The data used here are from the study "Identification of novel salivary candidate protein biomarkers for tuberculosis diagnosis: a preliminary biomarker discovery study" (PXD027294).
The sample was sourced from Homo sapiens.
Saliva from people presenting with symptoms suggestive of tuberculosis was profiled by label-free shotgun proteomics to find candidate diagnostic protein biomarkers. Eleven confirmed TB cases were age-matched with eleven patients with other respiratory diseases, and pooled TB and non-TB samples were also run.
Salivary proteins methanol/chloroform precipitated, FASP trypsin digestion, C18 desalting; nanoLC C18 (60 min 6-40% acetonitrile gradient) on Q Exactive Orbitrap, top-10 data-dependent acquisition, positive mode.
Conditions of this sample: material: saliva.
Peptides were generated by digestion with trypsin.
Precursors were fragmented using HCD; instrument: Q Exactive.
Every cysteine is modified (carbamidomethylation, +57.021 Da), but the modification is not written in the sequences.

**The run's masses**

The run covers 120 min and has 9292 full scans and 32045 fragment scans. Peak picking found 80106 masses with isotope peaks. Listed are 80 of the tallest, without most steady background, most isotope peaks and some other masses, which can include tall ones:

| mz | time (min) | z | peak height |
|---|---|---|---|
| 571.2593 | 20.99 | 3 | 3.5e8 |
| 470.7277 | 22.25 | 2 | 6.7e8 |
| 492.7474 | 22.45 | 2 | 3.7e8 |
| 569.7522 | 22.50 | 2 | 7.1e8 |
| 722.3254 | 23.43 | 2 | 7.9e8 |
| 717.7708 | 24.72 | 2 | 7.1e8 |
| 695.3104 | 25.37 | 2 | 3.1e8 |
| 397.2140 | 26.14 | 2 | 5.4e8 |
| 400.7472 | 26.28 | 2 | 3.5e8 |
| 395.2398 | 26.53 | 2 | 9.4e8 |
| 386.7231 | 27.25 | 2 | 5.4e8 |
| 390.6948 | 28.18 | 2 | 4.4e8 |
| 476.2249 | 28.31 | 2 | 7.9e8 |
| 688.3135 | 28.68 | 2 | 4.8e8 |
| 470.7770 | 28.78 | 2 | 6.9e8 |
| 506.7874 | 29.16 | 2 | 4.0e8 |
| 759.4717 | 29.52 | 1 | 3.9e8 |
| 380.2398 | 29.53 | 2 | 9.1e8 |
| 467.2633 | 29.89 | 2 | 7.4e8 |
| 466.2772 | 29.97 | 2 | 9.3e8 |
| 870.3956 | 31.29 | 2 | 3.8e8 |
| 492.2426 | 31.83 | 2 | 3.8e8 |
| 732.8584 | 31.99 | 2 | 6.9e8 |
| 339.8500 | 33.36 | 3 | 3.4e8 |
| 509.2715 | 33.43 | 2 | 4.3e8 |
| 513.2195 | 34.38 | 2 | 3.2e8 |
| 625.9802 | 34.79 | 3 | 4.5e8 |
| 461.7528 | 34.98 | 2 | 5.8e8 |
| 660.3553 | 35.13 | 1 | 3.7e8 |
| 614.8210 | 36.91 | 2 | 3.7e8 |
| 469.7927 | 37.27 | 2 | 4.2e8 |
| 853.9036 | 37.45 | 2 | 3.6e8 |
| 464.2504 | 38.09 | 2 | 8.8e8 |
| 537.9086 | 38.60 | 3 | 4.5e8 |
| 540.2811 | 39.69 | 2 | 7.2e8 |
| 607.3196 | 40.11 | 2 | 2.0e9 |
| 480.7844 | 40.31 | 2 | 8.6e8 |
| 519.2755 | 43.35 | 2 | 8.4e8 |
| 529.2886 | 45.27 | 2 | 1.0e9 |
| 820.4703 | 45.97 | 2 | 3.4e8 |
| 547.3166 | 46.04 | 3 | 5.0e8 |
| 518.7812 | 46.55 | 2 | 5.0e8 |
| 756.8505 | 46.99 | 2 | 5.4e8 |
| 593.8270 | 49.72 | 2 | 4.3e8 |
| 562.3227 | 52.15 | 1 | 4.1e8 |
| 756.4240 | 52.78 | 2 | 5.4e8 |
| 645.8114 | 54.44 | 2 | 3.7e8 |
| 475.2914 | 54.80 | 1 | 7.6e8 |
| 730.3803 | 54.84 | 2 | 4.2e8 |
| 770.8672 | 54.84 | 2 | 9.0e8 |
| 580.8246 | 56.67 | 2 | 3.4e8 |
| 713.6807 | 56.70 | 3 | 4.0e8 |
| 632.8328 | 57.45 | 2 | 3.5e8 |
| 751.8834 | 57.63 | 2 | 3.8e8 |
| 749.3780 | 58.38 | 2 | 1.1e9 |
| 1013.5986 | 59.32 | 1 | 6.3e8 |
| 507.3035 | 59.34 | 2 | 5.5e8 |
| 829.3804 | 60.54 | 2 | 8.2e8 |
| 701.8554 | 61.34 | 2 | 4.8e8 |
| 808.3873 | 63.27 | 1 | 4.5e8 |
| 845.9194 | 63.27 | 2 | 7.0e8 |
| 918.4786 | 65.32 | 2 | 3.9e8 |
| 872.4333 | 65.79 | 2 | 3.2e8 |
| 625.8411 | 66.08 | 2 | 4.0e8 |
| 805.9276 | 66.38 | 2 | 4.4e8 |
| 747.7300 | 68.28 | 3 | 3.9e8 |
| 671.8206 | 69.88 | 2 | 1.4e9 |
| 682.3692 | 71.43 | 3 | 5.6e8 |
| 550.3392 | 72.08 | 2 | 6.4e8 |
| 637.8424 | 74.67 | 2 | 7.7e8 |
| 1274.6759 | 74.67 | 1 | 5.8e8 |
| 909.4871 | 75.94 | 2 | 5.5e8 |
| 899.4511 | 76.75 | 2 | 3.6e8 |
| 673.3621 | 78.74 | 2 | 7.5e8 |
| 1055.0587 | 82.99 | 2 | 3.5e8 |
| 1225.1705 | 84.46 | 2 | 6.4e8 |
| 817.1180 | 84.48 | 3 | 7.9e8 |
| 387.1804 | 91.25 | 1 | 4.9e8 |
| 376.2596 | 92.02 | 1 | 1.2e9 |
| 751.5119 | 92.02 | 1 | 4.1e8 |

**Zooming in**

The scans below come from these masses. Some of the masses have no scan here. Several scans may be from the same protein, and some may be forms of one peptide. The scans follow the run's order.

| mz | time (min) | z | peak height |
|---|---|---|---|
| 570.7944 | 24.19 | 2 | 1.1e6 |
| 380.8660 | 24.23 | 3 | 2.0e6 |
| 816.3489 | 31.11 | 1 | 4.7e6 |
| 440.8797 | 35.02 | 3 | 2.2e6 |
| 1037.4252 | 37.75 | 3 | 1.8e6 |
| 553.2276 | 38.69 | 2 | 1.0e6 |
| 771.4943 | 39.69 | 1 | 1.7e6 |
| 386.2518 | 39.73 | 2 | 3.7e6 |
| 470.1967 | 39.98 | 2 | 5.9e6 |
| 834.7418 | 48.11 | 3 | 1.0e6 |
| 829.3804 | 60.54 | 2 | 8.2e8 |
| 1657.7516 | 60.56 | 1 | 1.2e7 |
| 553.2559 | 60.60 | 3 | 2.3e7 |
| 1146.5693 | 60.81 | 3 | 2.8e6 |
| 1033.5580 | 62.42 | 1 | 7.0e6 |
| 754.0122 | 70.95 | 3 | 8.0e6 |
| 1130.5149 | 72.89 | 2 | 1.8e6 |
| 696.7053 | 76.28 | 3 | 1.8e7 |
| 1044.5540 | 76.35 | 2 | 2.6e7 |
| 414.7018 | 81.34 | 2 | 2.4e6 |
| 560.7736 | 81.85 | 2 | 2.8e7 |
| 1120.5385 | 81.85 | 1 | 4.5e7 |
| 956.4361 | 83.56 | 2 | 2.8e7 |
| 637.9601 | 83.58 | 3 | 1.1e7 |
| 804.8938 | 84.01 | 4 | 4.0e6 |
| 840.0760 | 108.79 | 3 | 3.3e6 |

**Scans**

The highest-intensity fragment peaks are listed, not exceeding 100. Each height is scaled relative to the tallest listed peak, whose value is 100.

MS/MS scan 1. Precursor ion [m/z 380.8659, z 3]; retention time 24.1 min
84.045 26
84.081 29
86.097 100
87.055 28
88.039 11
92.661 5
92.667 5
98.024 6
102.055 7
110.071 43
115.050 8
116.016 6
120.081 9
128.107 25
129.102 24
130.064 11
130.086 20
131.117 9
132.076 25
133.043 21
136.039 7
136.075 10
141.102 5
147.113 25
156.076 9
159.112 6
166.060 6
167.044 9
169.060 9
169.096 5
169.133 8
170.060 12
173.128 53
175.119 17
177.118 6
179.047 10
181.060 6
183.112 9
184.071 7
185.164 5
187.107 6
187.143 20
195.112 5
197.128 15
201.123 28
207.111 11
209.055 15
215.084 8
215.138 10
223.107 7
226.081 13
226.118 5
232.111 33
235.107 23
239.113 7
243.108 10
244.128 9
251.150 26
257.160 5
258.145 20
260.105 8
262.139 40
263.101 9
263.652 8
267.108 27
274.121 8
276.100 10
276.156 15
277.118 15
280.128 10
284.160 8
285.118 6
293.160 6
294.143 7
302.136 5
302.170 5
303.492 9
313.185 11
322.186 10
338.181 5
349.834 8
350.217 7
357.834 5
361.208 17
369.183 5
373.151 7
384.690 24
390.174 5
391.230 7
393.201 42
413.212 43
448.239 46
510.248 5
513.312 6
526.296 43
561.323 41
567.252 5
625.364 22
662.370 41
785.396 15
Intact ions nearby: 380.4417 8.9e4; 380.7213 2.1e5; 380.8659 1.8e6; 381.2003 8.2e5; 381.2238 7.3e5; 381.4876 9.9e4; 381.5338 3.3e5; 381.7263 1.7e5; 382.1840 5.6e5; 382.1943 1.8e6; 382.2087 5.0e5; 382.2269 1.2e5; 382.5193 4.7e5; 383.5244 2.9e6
Call: NQLCVLHEK
Confidence in the match: 0.99
Other candidates: none
Source protein: Albumin (ALB, P02768)
Peak assignments:
86.097 → Imm-L/I
526.296 → y4
110.071 → Imm-H
413.212 → y3
393.201 → y6(2+)
84.081 → Imm-K-NH3
87.055 → a1
84.045 → Imm-E-H2O
147.113 → y1
384.690 → y6-NH3(2+)
129.102 → y1-H2O
625.364 → y5
133.043 → Imm-C(cam)
258.145 → y2-H2O
130.086 → y1-NH3
276.156 → y2
785.396 → y6
226.081 → b2-NH3
313.185 → y5(2+)
207.111 → y3(2+)
243.108 → b2
263.652 → y4(2+)
102.055 → Imm-E
350.217 → internal VLH
510.248 → internal CVLH
338.181 → b3-H2O

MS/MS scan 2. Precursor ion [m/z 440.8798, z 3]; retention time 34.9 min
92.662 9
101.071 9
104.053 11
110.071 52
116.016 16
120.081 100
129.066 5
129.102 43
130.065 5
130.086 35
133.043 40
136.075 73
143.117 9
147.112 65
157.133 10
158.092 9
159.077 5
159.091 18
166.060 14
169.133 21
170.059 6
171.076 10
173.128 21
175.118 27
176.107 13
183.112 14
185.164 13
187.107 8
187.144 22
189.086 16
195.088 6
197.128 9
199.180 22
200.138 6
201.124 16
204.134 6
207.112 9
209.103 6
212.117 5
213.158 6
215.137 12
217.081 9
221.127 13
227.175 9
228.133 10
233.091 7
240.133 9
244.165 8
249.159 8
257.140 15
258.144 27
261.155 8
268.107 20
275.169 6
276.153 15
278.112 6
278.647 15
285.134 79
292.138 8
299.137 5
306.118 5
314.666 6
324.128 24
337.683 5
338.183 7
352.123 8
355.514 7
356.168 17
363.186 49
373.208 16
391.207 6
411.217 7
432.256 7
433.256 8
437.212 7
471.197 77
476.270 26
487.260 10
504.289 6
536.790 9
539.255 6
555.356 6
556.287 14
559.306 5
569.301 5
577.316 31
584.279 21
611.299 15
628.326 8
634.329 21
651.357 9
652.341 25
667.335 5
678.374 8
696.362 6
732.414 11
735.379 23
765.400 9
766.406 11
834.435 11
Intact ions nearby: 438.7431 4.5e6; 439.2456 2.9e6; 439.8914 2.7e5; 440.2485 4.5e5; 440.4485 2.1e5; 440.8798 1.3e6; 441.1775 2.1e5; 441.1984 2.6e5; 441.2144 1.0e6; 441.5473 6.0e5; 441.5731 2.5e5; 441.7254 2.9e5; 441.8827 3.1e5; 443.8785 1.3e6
Call: FHADICTLSEK
Confidence in the match: 0.99
Other candidates: none
Source protein: Albumin (ALB, P02768)
Peak assignments:
120.081 → Imm-F
285.134 → b2
471.197 → b4
147.112 → y1
110.071 → Imm-H
363.186 → y3
129.102 → y1-H2O
133.043 → Imm-C(cam)
130.086 → y1-NH3
577.316 → y5
258.144 → y2-H2O
476.270 → y4
324.128 → internal HAD
584.279 → b5
356.168 → b3
276.153 → y2
257.140 → a2
556.287 → a5
437.212 → internal HADI
559.306 → y5-H2O

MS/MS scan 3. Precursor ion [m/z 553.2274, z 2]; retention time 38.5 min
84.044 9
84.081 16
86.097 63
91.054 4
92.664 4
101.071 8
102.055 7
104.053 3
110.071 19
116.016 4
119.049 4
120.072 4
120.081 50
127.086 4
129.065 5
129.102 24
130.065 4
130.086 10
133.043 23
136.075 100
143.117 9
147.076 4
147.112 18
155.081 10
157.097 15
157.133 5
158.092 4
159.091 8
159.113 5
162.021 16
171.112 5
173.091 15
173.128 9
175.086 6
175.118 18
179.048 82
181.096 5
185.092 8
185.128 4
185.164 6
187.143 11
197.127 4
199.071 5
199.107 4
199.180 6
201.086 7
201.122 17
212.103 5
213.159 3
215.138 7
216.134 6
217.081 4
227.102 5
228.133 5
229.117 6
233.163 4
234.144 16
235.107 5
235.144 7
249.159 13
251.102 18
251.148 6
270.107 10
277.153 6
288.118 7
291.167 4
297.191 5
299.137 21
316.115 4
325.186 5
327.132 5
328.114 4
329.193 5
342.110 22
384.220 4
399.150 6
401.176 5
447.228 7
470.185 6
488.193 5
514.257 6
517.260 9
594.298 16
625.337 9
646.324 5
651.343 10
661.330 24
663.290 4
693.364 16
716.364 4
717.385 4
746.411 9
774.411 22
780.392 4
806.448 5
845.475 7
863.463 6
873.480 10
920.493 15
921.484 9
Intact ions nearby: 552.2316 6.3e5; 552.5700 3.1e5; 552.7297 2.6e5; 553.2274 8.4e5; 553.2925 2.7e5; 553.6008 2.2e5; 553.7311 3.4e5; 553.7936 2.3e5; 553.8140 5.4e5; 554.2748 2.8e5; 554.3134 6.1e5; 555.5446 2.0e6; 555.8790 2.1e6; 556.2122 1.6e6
Call: AEDTALYYC
Confidence in the match: 0.50
Other candidates: AEDTAIYYC [0.50]
The I/L forms fit the peaks equally well.
Source protein: Immunoglobulin heavy variable 3-43D (IGHV3-43D, P0DP04) (or a close relative)
Peak assignments (top candidate):
136.075 → Imm-Y
179.048 → y1
86.097 → Imm-L/I
133.043 → Imm-C(cam)
342.110 → y2
173.091 → a2
84.044 → Imm-E-H2O
201.086 → b2
288.118 → a3
102.055 → Imm-E
399.150 → b4-H2O
470.185 → b5-H2O
488.193 → b5
316.115 → b3

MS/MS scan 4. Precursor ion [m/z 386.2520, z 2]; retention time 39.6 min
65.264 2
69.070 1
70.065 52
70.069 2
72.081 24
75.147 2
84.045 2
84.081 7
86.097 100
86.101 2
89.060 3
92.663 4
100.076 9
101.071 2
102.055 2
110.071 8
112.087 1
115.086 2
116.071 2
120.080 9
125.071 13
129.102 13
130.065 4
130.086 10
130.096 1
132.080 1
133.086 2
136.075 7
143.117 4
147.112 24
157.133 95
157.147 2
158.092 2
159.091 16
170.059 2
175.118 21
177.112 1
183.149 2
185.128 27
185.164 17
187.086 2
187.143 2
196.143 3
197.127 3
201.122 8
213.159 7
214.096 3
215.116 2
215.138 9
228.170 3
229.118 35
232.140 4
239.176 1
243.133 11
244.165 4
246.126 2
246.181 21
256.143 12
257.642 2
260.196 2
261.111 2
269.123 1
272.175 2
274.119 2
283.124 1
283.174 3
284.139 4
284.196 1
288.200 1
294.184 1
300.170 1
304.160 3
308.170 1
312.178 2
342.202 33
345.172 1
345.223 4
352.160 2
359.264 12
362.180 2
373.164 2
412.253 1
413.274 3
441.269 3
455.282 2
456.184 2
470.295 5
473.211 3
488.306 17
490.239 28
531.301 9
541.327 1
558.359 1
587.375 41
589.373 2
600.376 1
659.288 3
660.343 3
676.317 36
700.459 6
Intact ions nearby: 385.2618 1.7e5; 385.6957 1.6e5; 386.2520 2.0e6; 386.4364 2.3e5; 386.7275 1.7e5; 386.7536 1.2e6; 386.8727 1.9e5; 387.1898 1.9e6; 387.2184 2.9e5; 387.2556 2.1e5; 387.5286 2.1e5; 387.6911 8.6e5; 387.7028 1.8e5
Call: ALVELVK
Confidence in the match: 0.99
Other candidates: none
Source protein: Albumin (ALB, P02768)
Peak assignments:
86.097 → Imm-L/I
157.133 → a2
587.375 → y5
229.118 → internal VE
342.202 → internal LVE
185.128 → b2
147.112 → y1
72.081 → Imm-V
246.181 → y2
488.306 → y4
185.164 → internal LV-CO
129.102 → y1-H2O
359.264 → y3
243.133 → internal EL
130.086 → y1-NH3
215.138 → internal EL-CO
201.122 → internal VE-CO
213.159 → internal LV
84.081 → Imm-K-NH3
700.459 → y6
470.295 → y4-H2O
228.170 → y2-H2O
441.269 → internal VELV
455.282 → internal LVEL
84.045 → Imm-E-H2O
102.055 → Imm-E
284.196 → b3

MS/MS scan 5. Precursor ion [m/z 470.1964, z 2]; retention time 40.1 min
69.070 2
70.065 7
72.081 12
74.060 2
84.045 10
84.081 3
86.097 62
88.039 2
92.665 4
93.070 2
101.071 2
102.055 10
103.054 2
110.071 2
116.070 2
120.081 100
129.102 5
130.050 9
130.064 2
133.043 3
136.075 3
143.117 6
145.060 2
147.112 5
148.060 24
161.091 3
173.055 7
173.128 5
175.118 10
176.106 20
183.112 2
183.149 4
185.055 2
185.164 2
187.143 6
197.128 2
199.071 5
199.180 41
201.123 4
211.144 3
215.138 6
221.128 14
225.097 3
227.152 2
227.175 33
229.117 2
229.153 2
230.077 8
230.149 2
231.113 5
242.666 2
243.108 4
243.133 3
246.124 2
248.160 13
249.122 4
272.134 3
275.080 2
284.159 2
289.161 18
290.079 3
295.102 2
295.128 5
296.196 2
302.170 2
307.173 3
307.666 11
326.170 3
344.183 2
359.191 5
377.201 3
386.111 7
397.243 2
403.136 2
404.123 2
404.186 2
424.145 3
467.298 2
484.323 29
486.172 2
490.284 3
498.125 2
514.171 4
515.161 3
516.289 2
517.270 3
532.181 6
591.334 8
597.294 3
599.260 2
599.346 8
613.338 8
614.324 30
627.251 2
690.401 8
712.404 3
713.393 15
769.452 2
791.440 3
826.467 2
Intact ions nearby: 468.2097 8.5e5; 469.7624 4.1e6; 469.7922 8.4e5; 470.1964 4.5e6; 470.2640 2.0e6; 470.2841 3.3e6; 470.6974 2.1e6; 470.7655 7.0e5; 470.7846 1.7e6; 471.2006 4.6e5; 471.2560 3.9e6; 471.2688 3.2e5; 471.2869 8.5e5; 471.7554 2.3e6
Call: QNCELFE
Confidence in the match: 0.55
Other candidates: anything else [0.45]
Source protein: Albumin (ALB, P02768), if the peptide is right
Peak assignments:
120.081 → Imm-F
86.097 → Imm-L/I
148.060 → y1
84.045 → Imm-E-H2O
102.055 → Imm-E
130.050 → y1-H2O
386.111 → b3-NH3
532.181 → b4
295.128 → y2
514.171 → b4-H2O
243.108 → b2
133.043 → Imm-C(cam)
225.097 → b2-H2O
101.071 → a1
627.251 → b5-H2O
404.123 → internal NCE
403.136 → b3

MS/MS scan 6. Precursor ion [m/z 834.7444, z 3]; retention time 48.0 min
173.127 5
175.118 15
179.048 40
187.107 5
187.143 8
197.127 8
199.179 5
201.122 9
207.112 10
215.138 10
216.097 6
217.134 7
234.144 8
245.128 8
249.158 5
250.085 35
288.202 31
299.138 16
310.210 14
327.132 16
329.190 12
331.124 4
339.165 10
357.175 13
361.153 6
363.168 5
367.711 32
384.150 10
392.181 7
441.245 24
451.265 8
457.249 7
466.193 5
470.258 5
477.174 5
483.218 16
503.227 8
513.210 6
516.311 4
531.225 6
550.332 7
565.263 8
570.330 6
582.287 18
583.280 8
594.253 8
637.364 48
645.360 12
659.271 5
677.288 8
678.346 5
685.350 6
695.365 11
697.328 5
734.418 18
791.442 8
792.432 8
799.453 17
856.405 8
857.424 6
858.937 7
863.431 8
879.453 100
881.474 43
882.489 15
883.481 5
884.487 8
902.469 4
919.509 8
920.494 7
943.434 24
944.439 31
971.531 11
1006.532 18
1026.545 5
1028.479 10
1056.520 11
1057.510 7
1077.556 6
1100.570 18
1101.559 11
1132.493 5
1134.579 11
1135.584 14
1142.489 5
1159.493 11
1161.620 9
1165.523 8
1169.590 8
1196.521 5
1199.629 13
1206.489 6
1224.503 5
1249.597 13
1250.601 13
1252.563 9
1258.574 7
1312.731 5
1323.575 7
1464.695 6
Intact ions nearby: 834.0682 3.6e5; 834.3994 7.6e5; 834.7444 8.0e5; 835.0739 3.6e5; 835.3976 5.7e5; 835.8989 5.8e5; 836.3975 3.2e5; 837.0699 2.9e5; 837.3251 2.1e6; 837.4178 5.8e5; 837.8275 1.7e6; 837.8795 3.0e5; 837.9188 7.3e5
Call: FVQDLSKAM[+15.9949]SQDGASQFQEVIR via the M+2 peak
Confidence in the match: 0.90
Other candidates: none
Source protein: UTP--glucose-1-phosphate uridylyltransferase (UGP2, Q16851)
Peak assignments:
288.202 → y2
1006.532 → y8
175.118 → y1
1135.584 → y10 M+1
1250.601 → parent(2+)
1249.597 → y11
1134.579 → y10
919.509 → y7
791.442 → y6
1464.695 → y13
1077.556 → y9
902.469 → y7-NH3
516.311 → y4

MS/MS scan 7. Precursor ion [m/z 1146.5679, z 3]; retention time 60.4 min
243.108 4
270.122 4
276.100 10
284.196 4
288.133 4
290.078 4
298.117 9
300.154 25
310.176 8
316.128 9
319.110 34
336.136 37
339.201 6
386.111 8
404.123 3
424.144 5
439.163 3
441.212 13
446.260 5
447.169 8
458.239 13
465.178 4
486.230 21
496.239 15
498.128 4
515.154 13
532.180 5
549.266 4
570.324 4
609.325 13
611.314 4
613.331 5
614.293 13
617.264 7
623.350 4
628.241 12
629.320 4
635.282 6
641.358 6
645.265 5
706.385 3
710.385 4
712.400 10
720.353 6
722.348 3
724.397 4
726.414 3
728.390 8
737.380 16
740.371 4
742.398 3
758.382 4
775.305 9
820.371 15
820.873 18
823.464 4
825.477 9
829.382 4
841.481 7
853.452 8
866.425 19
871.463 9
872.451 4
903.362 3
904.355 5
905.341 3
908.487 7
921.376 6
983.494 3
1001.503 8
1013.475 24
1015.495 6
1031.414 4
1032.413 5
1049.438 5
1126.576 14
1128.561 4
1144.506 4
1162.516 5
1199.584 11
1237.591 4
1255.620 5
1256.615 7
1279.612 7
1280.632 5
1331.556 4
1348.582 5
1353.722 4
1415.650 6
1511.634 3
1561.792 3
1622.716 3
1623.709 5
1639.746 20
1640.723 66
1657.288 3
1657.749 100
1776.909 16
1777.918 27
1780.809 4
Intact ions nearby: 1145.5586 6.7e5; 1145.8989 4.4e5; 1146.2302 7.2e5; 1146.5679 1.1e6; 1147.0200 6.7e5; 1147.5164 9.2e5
Call: DEFKPLVEEPQNLIKQNCELFEQLGEYK
Confidence in the match: 0.90
Other candidates: none
Source protein: Albumin (ALB, P02768)
Peak assignments:
1657.749 → y13
1640.723 → y13-NH3
300.154 → internal LGE
1639.746 → y13-H2O
866.425 → y7
820.873 → y13-NH3(2+)
737.380 → y6
820.371 → y13-H2O(2+)
496.239 → y4
1126.576 → y9
609.325 → y5
386.111 → internal NCE-H2O
310.176 → y2
1256.615 → y10 M+1
720.353 → y6-NH3
1415.650 → y11
1255.620 → y10
532.180 → internal QNCE
829.382 → y13(2+)
404.123 → internal NCE

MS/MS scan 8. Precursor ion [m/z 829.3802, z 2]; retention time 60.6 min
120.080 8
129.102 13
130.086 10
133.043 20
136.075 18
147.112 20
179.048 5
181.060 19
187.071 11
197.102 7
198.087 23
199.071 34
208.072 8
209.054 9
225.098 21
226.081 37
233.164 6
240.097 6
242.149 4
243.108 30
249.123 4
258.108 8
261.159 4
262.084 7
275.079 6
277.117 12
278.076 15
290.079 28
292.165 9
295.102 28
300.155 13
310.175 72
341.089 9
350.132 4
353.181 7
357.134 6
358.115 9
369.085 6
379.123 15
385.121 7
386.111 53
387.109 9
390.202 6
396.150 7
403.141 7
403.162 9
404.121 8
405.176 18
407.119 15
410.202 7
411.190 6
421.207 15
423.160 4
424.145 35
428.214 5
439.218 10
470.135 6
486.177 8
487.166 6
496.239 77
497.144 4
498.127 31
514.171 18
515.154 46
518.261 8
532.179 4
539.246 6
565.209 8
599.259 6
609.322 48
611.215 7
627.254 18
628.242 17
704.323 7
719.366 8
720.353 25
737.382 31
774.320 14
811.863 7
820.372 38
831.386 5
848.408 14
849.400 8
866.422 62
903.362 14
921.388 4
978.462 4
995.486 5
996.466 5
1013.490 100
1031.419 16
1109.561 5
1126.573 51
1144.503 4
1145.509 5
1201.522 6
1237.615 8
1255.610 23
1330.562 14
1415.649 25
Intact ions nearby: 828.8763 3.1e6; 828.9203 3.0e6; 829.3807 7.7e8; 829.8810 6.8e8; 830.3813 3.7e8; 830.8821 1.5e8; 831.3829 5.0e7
Against scan 7, the neutral mass is about 1779.94 Da lighter. Recurring here: that scan's y2, y4, y5, y6, y7, y9, y10 and y11.
Call: QNCELFEQLGEYK
Confidence in the match: 0.99
Other candidates: none
Source protein: Albumin (ALB, P02768)
Peak assignments:
1013.490 → y8
496.239 → y4
310.175 → y2
866.422 → y7
386.111 → b3-NH3
1126.573 → y9
609.322 → y5
515.154 → b4-NH3
820.372 → parent-H2O(2+)
226.081 → b2-NH3
737.382 → y6
243.108 → b2
290.079 → internal CE
1415.649 → y11
720.353 → y6-NH3
1255.610 → y10
225.098 → b2-H2O
147.112 → y1
133.043 → Imm-C(cam)
405.176 → internal FEQ
514.171 → b4-H2O
627.254 → b5-H2O
136.075 → Imm-Y
628.242 → b5-NH3
1031.419 → b8-H2O
421.207 → y3-H2O
848.408 → y7-H2O
774.320 → b6-H2O
903.362 → b7-H2O
1330.562 → b11-H2O
129.102 → y1-H2O
300.155 → internal LGE
277.117 → internal FE
187.071 → internal GE
130.086 → y1-NH3
439.218 → y3
292.165 → y2-H2O
403.162 → internal CEL
258.108 → internal EQ
719.366 → y6-H2O
518.261 → internal LFEQ
404.121 → internal NCE
849.400 → y7-NH3
1237.615 → y10-H2O
120.080 → Imm-F
403.141 → b3
262.084 → internal CE-CO
275.079 → internal NC
1201.522 → b10-H2O
390.202 → internal ELF
240.097 → internal EQ-H2O
233.164 → internal LF-CO
428.214 → internal EQLG
1145.509 → b9-H2O M+1
996.466 → y8-NH3
995.486 → y8-H2O
532.179 → b4
261.159 → internal LF
242.149 → internal QL
1144.503 → b9-H2O
350.132 → internal GEY
249.123 → internal FE-CO

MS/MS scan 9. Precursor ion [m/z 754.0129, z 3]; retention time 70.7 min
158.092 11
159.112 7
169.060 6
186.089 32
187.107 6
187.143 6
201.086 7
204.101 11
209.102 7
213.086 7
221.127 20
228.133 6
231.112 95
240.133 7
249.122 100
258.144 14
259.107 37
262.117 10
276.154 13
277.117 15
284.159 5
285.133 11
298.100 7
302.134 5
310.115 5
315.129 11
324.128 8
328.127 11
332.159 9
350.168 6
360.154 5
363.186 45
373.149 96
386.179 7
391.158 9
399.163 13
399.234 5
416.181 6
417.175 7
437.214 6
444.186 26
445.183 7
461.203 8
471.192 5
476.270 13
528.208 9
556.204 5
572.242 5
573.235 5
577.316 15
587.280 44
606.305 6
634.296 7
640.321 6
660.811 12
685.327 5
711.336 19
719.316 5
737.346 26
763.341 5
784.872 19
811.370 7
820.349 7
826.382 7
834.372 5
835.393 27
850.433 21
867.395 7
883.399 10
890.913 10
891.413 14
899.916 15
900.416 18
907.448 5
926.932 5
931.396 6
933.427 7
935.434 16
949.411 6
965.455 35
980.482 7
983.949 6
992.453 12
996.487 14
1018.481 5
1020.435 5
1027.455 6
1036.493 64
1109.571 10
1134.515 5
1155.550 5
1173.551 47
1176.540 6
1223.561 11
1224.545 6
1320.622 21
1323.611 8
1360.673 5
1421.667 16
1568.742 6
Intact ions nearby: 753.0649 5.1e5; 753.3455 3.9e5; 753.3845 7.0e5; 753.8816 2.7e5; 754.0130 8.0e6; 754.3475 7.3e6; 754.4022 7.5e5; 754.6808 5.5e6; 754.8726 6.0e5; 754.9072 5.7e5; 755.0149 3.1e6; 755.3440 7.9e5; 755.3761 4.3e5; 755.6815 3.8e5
Against scan 2, the neutral mass is about 939.40 Da heavier. Shared peaks include that scan's y2, y3, y4 and y5.
Call: EFNAETFTFHADICTLSEK
Confidence in the match: 0.99
Other candidates: none
Source protein: Albumin (ALB, P02768)
Peak assignments:
249.122 → a2
373.149 → b3-H2O
1036.493 → y9
1173.551 → y10
363.186 → y3
587.280 → y10(2+)
259.107 → b2-H2O
965.455 → y8
835.393 → y14(2+)
737.346 → y6
444.186 → b4-H2O
850.433 → y7
1320.622 → y11
784.872 → y13(2+)
711.336 → y12(2+)
900.416 → y15(2+) M+1
1421.667 → y12
935.434 → y16(2+)
577.316 → y5
277.117 → b2
899.916 → y15(2+)
891.413 → y15-H2O(2+) M+1
258.144 → y2-H2O
276.154 → y2
476.270 → y4
660.811 → y11(2+)
992.453 → y17(2+)
285.133 → internal FH
315.129 → internal NAE
262.117 → internal FN
890.913 → y15-H2O(2+)
332.159 → internal TFT-H2O
391.158 → b3
324.128 → internal HAD
386.179 → internal TFH
201.086 → internal AE
826.382 → y14-H2O(2+)
209.102 → internal HA
437.214 → internal HADI
350.168 → internal TFT
1568.742 → y13
302.134 → internal AET
1155.550 → y10-H2O
1018.481 → y9-H2O

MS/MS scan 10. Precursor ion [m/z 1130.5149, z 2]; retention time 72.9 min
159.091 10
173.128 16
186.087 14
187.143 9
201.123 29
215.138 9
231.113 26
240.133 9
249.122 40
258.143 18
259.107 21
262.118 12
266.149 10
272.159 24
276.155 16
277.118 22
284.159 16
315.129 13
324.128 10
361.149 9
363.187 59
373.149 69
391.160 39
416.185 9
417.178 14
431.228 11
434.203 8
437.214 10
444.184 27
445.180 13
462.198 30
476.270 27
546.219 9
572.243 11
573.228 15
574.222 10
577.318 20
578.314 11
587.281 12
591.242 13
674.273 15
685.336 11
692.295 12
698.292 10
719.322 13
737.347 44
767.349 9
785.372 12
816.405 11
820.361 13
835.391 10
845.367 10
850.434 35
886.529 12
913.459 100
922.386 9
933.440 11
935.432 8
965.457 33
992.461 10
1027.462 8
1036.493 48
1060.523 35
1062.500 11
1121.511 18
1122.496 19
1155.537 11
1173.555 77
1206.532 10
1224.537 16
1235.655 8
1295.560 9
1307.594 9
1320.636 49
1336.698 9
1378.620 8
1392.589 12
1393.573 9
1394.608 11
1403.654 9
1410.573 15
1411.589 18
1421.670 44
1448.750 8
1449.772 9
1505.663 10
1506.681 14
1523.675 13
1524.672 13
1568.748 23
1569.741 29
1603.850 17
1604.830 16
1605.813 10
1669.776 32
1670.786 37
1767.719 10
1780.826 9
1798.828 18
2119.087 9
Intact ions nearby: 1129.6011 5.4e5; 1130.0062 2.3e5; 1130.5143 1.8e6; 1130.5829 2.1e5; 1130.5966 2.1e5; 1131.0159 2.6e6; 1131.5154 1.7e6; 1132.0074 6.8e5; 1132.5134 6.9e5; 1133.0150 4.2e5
Same neutral mass as scan 9, at another charge, but 2 min later. The peaks in common include scan 9's y10, y10(2+), y11, y12, y13, y14(2+), y16(2+) and y17(2+).
Call: EFNAETFTFHADICTLSEK
Confidence in the match: 0.99
Other candidates: none
Source protein: Albumin (ALB, P02768)
Peak assignments:
1173.555 → y10
373.149 → b3-H2O
363.187 → y3
1320.636 → y11
1036.493 → y9
737.347 → y6
1421.670 → y12
249.122 → a2
391.160 → b3
1670.786 → y14 M+1
850.434 → y7
965.457 → y8
1669.776 → y14
462.198 → b4
1569.741 → y13 M+1
201.123 → internal LS
476.270 → y4
444.184 → b4-H2O
1568.748 → y13
277.118 → b2
259.107 → b2-H2O
577.318 → y5
1798.828 → y15
1121.511 → parent-H2O(2+)
258.143 → y2-H2O
276.155 → y2
173.128 → internal LS-CO
1224.537 → b10
573.228 → b5-H2O
674.273 → b6-H2O
186.087 → internal NA
591.242 → b5
1524.672 → b13 M+1
1523.675 → b13
315.129 → internal NAE
692.295 → b6
262.118 → internal FN
587.281 → y10(2+)
1392.589 → b12-H2O
1155.537 → y10-H2O
324.128 → internal HAD
992.461 → y17(2+)
1767.719 → b15-NH3
1505.663 → b13-H2O
1206.532 → b10-H2O
835.391 → y14(2+)
437.214 → internal HADI
1393.573 → b12-NH3
1295.560 → b11
922.386 → b8-H2O
215.138 → internal TL
1403.654 → y12-H2O
187.143 → internal TL-CO
1780.826 → y15-H2O
935.432 → y16(2+)
434.203 → a4

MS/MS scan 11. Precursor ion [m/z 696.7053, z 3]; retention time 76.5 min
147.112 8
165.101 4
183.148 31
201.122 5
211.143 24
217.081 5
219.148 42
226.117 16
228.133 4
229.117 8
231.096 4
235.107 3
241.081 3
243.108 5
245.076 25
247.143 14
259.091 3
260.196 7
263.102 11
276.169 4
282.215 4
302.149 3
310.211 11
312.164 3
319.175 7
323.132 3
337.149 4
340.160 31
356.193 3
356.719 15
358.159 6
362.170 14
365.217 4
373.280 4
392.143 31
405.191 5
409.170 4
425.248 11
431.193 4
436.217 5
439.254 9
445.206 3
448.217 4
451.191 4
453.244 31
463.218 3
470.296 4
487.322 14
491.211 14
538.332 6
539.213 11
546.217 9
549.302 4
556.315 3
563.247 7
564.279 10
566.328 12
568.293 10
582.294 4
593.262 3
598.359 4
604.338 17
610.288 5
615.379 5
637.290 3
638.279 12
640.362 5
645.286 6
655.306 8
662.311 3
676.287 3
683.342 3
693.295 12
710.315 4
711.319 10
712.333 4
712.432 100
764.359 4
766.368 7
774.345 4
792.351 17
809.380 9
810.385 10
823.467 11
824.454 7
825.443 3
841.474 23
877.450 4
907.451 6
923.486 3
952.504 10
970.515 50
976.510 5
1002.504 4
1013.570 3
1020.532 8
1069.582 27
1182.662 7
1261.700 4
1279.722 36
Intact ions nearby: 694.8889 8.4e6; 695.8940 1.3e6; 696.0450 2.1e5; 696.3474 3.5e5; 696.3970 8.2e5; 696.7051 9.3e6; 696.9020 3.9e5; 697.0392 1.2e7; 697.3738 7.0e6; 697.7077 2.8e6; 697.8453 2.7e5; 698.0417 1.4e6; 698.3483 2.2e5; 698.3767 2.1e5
Call: VFDEFK[+43.0058]PLVEEPQNLIK
Confidence in the match: 0.90
Other candidates: none
Source protein: Albumin (ALB, P02768)
Peak assignments:
712.432 → y6
970.515 → y8
219.148 → a2
1279.722 → y11
392.143 → internal FDE
453.244 → internal PQNL
183.148 → internal PL-CO
340.160 → internal PQN
1069.582 → y9
245.076 → internal DE
211.143 → internal PL
841.474 → y7
792.351 → b6-NH3
226.117 → internal PQ
356.719 → y6(2+)
487.322 → y4
362.170 → b3
247.143 → b2
491.211 → b4
638.279 → b5
566.328 → internal PQNLI
310.211 → internal PLV
539.213 → internal FDEF
263.102 → internal FD
823.467 → y7-H2O
568.293 → internal PLVEE
952.504 → y8-H2O
810.385 → b6 M+1
809.380 → b6
439.254 → internal PLVE
147.112 → y1
229.117 → internal VE
319.175 → internal FK[+43.0058]
824.454 → y7-NH3
260.196 → y2
1182.662 → y10
563.247 → internal DEFK[+43.0058]
358.159 → internal VEE
405.191 → b6(2+)
615.379 → y5
640.362 → y11(2+)
217.081 → internal DE-CO
610.288 → a5
201.122 → internal VE-CO
243.108 → internal QN
448.217 → internal EFK[+43.0058]
1261.700 → y11-H2O
373.280 → y3
598.359 → y5-NH3
228.133 → internal NL
231.096 → internal EE-CO
470.296 → y4-NH3
463.218 → a4
259.091 → internal EE
241.081 → internal EE-H2O
235.107 → internal FD-CO
445.206 → b7-NH3(2+)
356.193 → internal QNL

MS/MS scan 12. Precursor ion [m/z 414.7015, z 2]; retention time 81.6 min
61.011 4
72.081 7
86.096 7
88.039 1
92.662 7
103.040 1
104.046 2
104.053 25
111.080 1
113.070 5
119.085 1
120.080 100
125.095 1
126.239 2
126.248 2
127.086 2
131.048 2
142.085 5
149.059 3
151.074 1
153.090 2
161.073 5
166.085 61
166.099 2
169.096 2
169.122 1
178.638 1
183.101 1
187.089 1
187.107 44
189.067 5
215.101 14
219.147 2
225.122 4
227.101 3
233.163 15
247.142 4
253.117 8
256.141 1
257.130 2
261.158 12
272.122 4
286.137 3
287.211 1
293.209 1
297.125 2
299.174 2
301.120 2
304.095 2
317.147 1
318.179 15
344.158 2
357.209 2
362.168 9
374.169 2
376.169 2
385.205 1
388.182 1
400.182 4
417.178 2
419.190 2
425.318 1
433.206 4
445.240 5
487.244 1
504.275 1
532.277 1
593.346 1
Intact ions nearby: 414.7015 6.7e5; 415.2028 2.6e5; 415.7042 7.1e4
Call: DVFLGMF
Confidence in the match: 0.65
Other candidates: anything else [0.35]
Source protein: Albumin (ALB, P02768), if the peptide is right
Peak assignments:
120.080 → Imm-F
166.085 → y1
187.107 → a2
104.053 → Imm-M
233.163 → internal FL-CO
318.179 → internal FLG
215.101 → b2
261.158 → internal FL
362.168 → b3
72.081 → Imm-V
86.096 → Imm-L/I
161.073 → internal GM-CO
189.067 → internal GM
247.142 → internal VF
219.147 → internal VF-CO
344.158 → b3-H2O
297.125 → y2
532.277 → b5
88.039 → a1

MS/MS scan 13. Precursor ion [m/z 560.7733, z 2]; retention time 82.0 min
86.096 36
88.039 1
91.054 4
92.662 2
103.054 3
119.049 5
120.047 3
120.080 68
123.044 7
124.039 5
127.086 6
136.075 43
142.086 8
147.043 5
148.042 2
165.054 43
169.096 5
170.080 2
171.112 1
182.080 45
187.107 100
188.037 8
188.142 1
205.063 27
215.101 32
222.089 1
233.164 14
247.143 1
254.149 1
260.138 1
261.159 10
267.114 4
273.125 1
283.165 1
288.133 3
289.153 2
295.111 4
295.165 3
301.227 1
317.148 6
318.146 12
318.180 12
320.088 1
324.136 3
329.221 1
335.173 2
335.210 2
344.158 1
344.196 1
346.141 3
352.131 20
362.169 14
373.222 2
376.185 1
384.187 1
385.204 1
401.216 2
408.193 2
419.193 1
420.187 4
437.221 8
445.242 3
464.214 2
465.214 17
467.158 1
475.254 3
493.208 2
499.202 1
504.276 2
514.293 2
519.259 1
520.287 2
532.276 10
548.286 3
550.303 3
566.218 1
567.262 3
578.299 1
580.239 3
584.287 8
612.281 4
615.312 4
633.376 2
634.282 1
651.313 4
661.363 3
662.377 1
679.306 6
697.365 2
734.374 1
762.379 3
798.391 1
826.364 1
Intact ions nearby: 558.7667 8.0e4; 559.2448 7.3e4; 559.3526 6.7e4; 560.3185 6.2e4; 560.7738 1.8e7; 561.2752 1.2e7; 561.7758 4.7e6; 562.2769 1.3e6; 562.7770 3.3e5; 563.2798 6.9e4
Call: DVFLGM[+15.9949]FLY
Confidence in the match: 0.99
Other candidates: none
Source protein: Albumin (ALB, P02768)
Peak assignments:
187.107 → a2
120.080 → Imm-F
182.080 → y1
136.075 → Imm-Y
86.096 → Imm-L/I
215.101 → b2
205.063 → internal GM[+15.9949]
352.131 → internal GM[+15.9949]F
465.214 → internal FLGM[+15.9949]
233.164 → internal FL-CO
362.169 → b3
318.146 → internal LGM[+15.9949]
318.180 → internal FLG
532.276 → b5
261.159 → internal FL
679.306 → b6
615.312 → b6-CH4SO
651.313 → a6
295.111 → internal M[+15.9949]F
267.114 → internal M[+15.9949]F-CO
295.165 → y2
475.254 → b4
762.379 → b7-CH4SO
408.193 → internal M[+15.9949]FL
504.276 → a5
344.158 → b3-H2O
247.143 → internal VF
171.112 → internal LG
88.039 → a1

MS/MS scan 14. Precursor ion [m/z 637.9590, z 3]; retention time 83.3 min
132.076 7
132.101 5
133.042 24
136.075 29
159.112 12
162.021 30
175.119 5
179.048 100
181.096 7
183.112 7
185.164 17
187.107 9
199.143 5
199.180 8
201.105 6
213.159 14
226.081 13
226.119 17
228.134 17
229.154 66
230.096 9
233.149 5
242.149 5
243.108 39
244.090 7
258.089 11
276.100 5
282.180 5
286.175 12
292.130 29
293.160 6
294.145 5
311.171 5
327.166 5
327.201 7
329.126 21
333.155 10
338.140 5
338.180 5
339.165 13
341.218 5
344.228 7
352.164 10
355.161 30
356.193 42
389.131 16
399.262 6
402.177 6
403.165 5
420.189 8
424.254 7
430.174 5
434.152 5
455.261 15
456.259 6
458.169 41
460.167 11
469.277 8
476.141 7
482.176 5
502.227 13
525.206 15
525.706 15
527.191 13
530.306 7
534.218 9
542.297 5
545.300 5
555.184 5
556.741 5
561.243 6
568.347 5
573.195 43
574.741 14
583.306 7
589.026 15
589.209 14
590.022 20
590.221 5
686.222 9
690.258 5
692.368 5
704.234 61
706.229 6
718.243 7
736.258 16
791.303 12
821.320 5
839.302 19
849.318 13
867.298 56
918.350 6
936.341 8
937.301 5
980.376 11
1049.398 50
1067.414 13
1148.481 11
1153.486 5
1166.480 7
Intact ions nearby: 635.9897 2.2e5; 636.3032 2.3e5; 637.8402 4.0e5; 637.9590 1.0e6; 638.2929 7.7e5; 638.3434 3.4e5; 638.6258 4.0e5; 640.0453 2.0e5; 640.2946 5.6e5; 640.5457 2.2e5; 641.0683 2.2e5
Call: MPCAEDYLSVVLNQLC
Confidence in the match: 0.99
Other candidates: none
Source protein: Albumin (ALB, P02768)
Peak assignments:
179.048 → y1
704.234 → b6
867.298 → b7
1049.398 → b9-H2O
573.195 → internal PCAED
356.193 → internal LNQ
458.169 → internal PCAE
136.075 → Imm-Y
292.130 → y2
133.042 → Imm-C(cam)
329.126 → internal PCA
839.302 → a7
736.258 → internal PCAEDY
389.131 → b3
455.261 → internal VLNQ
589.209 → b5
1067.414 → b9
286.175 → internal SVV
1148.481 → b10-H2O
460.167 → b4
980.376 → b8
686.222 → b6-H2O
469.277 → internal LNQL
420.189 → y3
476.141 → internal CAED
1166.480 → b10
327.201 → internal VLN
399.262 → internal LSVV
201.105 → a2
402.177 → y3-H2O
403.165 → y3-NH3

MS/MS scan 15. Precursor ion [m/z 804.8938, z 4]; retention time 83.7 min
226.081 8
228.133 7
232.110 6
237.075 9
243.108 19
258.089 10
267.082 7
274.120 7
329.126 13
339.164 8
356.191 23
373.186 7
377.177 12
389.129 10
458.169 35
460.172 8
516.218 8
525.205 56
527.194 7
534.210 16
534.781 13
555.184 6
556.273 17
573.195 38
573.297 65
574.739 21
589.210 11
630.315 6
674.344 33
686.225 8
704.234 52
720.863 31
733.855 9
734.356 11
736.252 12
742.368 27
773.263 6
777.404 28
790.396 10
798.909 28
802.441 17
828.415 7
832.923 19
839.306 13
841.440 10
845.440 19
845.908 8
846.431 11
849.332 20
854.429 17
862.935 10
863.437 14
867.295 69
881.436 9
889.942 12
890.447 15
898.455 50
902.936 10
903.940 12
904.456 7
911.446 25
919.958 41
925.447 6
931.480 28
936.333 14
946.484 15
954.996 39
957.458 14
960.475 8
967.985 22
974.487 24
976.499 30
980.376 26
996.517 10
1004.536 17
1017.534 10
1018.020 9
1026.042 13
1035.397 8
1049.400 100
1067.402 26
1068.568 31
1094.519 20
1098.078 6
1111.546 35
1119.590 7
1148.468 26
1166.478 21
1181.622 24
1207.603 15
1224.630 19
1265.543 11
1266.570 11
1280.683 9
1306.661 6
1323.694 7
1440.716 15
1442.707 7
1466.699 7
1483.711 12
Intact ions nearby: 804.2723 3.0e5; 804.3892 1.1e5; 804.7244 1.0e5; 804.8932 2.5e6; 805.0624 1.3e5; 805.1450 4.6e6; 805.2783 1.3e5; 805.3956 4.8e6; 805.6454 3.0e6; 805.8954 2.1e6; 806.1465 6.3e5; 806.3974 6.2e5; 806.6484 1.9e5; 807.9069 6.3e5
Compared with scan 14, this peptide measures about 1304.69 Da heavier. Shared peaks include scan 14's b3, b4, b5, b6, b7, b8, b9 and b10. Shifted by that mass: that scan's y1 to 1483.711 (y12 here).
Call: MPCAEDYLSVVLNQLCVLHEK[+43.0058]TPVSDR
Confidence in the match: 0.90
Other candidates: none
Source protein: Albumin (ALB, P02768)
Peak assignments:
1049.400 → b9-H2O
867.295 → b7
573.297 → y5
704.234 → b6
919.958 → y15(2+)
573.195 → internal PCAED
458.169 → internal PCAE
1111.546 → y9
674.344 → y6
976.499 → y16(2+)
798.909 → y13(2+)
742.368 → y12(2+)
1148.468 → b10-H2O
1067.402 → b9
980.376 → b8
911.446 → y15-NH3(2+)
974.487 → y8
356.191 → internal LNQ
967.985 → y16-NH3(2+)
1166.478 → b10
1094.519 → y9-NH3
243.108 → internal NQ
1224.630 → y10
845.440 → y7
854.429 → y14-NH3(2+)
556.273 → y9(2+)
1207.603 → y10-NH3
957.458 → y8-NH3
863.437 → y14(2+) M+1
1026.042 → y17(2+)
329.126 → internal PCA
839.306 → a7
736.252 → internal PCAEDY
377.177 → y3
1483.711 → y12
589.210 → b5
734.356 → y12-NH3(2+) M+1
1265.543 → b11
258.089 → internal PC
790.396 → y13-NH3(2+)
862.935 → y14(2+)
389.129 → b3
733.855 → y12-NH3(2+)
460.172 → b4
516.218 → internal NQLC
686.225 → b6-H2O
1466.699 → y12-NH3
373.186 → internal LCV
228.133 → internal LN
828.415 → y7-NH3
1323.694 → y11
274.120 → internal LC
1306.661 → y11-NH3

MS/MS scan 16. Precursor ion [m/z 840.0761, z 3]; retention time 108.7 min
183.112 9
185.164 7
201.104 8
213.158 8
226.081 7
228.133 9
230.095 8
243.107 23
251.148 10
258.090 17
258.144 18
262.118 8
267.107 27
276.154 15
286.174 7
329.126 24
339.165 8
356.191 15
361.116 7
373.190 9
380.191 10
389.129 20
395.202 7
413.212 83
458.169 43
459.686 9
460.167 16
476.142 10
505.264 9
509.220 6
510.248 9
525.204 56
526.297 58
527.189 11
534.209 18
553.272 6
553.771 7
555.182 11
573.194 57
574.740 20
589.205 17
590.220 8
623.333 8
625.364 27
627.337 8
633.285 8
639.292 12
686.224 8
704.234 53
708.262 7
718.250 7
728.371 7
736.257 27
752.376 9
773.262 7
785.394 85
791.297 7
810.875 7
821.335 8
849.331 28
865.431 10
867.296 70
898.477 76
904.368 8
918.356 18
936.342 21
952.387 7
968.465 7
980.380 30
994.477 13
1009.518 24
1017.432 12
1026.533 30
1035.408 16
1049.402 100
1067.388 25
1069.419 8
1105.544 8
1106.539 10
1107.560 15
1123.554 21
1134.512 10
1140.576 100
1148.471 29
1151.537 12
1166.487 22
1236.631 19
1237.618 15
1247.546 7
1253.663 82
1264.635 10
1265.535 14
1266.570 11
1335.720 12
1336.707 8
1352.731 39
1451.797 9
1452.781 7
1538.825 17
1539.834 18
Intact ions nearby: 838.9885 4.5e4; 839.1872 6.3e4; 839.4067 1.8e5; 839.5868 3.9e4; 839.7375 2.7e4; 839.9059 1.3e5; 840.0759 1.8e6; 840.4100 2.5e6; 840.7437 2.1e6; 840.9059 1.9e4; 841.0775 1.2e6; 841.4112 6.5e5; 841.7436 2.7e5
Against scan 14, the neutral mass is about 606.35 Da heavier. Shared peaks include scan 14's b3, b4, b5, b6, b7, b8 and b10. Shifted by that mass: scan 14's y1 to 785.394 (y6 here), y2 to 898.477 (y7 here), y3 to 1026.533 (y8 here).
Call: MPCAEDYLSVVLNQLCVLHEK
Confidence in the match: 0.60
Other candidates: PMCAEDYLSVVLNQLCVLHEK [0.35]
These differ by one swap of neighbours.
Source protein: Albumin (ALB, P02768), if the peptide is right
Peak assignments (top candidate):
1049.402 → b9-H2O
1140.576 → y9
785.394 → y6
413.212 → y3
1253.663 → y10
898.477 → y7
867.296 → b7
526.297 → y4
573.194 → internal PCAED
704.234 → b6
458.169 → internal PCAE
1352.731 → y11
980.380 → b8
1026.533 → y8
1148.471 → b10-H2O
267.107 → internal HE
625.364 → y5
736.257 → internal PCAEDY
329.126 → internal PCA
1009.518 → y8-NH3
243.107 → internal NQ
1166.487 → b10
1123.554 → y9-NH3
389.129 → b3
1236.631 → y10-NH3
258.144 → y2-H2O
1539.834 → y13 M+1
258.090 → internal PC
589.205 → b5
1538.825 → y13
460.167 → b4
356.191 → internal LNQ
276.154 → y2
380.191 → internal LHE
251.148 → internal LH
476.142 → internal CAED
373.190 → internal LCV
228.133 → internal LN
1451.797 → y12
510.248 → internal CVLH
627.337 → y10(2+)
686.224 → b6-H2O
230.095 → internal PC-CO
201.104 → a2
213.158 → internal VL
286.174 → internal SVV
1247.546 → b11-H2O
395.202 → y3-H2O
185.164 → internal VL-CO
361.116 → internal CAE
952.387 → a8

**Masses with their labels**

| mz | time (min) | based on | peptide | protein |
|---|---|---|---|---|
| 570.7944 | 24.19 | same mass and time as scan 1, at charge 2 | NQLCVLHEK | ALB |
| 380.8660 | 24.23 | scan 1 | NQLCVLHEK | ALB |
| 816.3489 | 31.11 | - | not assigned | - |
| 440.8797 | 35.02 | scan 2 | FHADICTLSEK | ALB |
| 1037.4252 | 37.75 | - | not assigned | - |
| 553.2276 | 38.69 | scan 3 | AEDTALYYC (I or L uncertain) | IGHV3-43D (or a close relative) |
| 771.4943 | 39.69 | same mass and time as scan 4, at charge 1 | ALVELVK | ALB |
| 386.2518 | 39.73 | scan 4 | ALVELVK | ALB |
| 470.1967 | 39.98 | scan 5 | QNCELFE (uncertain) | ALB, if the peptide is right |
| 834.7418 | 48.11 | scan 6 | FVQDLSKAM[+15.9949]SQDGASQFQEVIR via the M+2 peak | UGP2 |
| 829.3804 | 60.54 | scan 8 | QNCELFEQLGEYK | ALB |
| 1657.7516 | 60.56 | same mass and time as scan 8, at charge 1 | QNCELFEQLGEYK | ALB |
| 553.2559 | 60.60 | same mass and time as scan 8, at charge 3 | QNCELFEQLGEYK | ALB |
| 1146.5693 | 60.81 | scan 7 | DEFKPLVEEPQNLIKQNCELFEQLGEYK | ALB |
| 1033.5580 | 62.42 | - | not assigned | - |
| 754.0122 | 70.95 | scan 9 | EFNAETFTFHADICTLSEK | ALB |
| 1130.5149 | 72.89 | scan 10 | EFNAETFTFHADICTLSEK | ALB |
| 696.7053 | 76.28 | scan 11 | VFDEFK[+43.0058]PLVEEPQNLIK | ALB |
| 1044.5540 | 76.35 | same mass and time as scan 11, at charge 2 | VFDEFK[+43.0058]PLVEEPQNLIK | ALB |
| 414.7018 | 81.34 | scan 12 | DVFLGMF (uncertain) | ALB, if the peptide is right |
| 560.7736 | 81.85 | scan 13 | DVFLGM[+15.9949]FLY | ALB |
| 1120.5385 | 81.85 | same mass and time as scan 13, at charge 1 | DVFLGM[+15.9949]FLY | ALB |
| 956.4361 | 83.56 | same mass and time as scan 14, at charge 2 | MPCAEDYLSVVLNQLC | ALB |
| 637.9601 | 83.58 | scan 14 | MPCAEDYLSVVLNQLC | ALB |
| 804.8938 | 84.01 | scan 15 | MPCAEDYLSVVLNQLCVLHEK[+43.0058]TPVSDR | ALB |
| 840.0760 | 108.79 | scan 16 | MPCAEDYLSVVLNQLCVLHEK (uncertain) | ALB, if the peptide is right |

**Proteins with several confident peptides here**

- Scans 1, 2, 4, 7, 8, 9, 10, 11, 13, 14 and 15: 10 peptides of Albumin (ALB, P02768). These scans cover residues 348-356, 397-426, 470-496, 525-543 and 552-558 of its 609 residues. Scans 5, 12 and 16 may belong here too.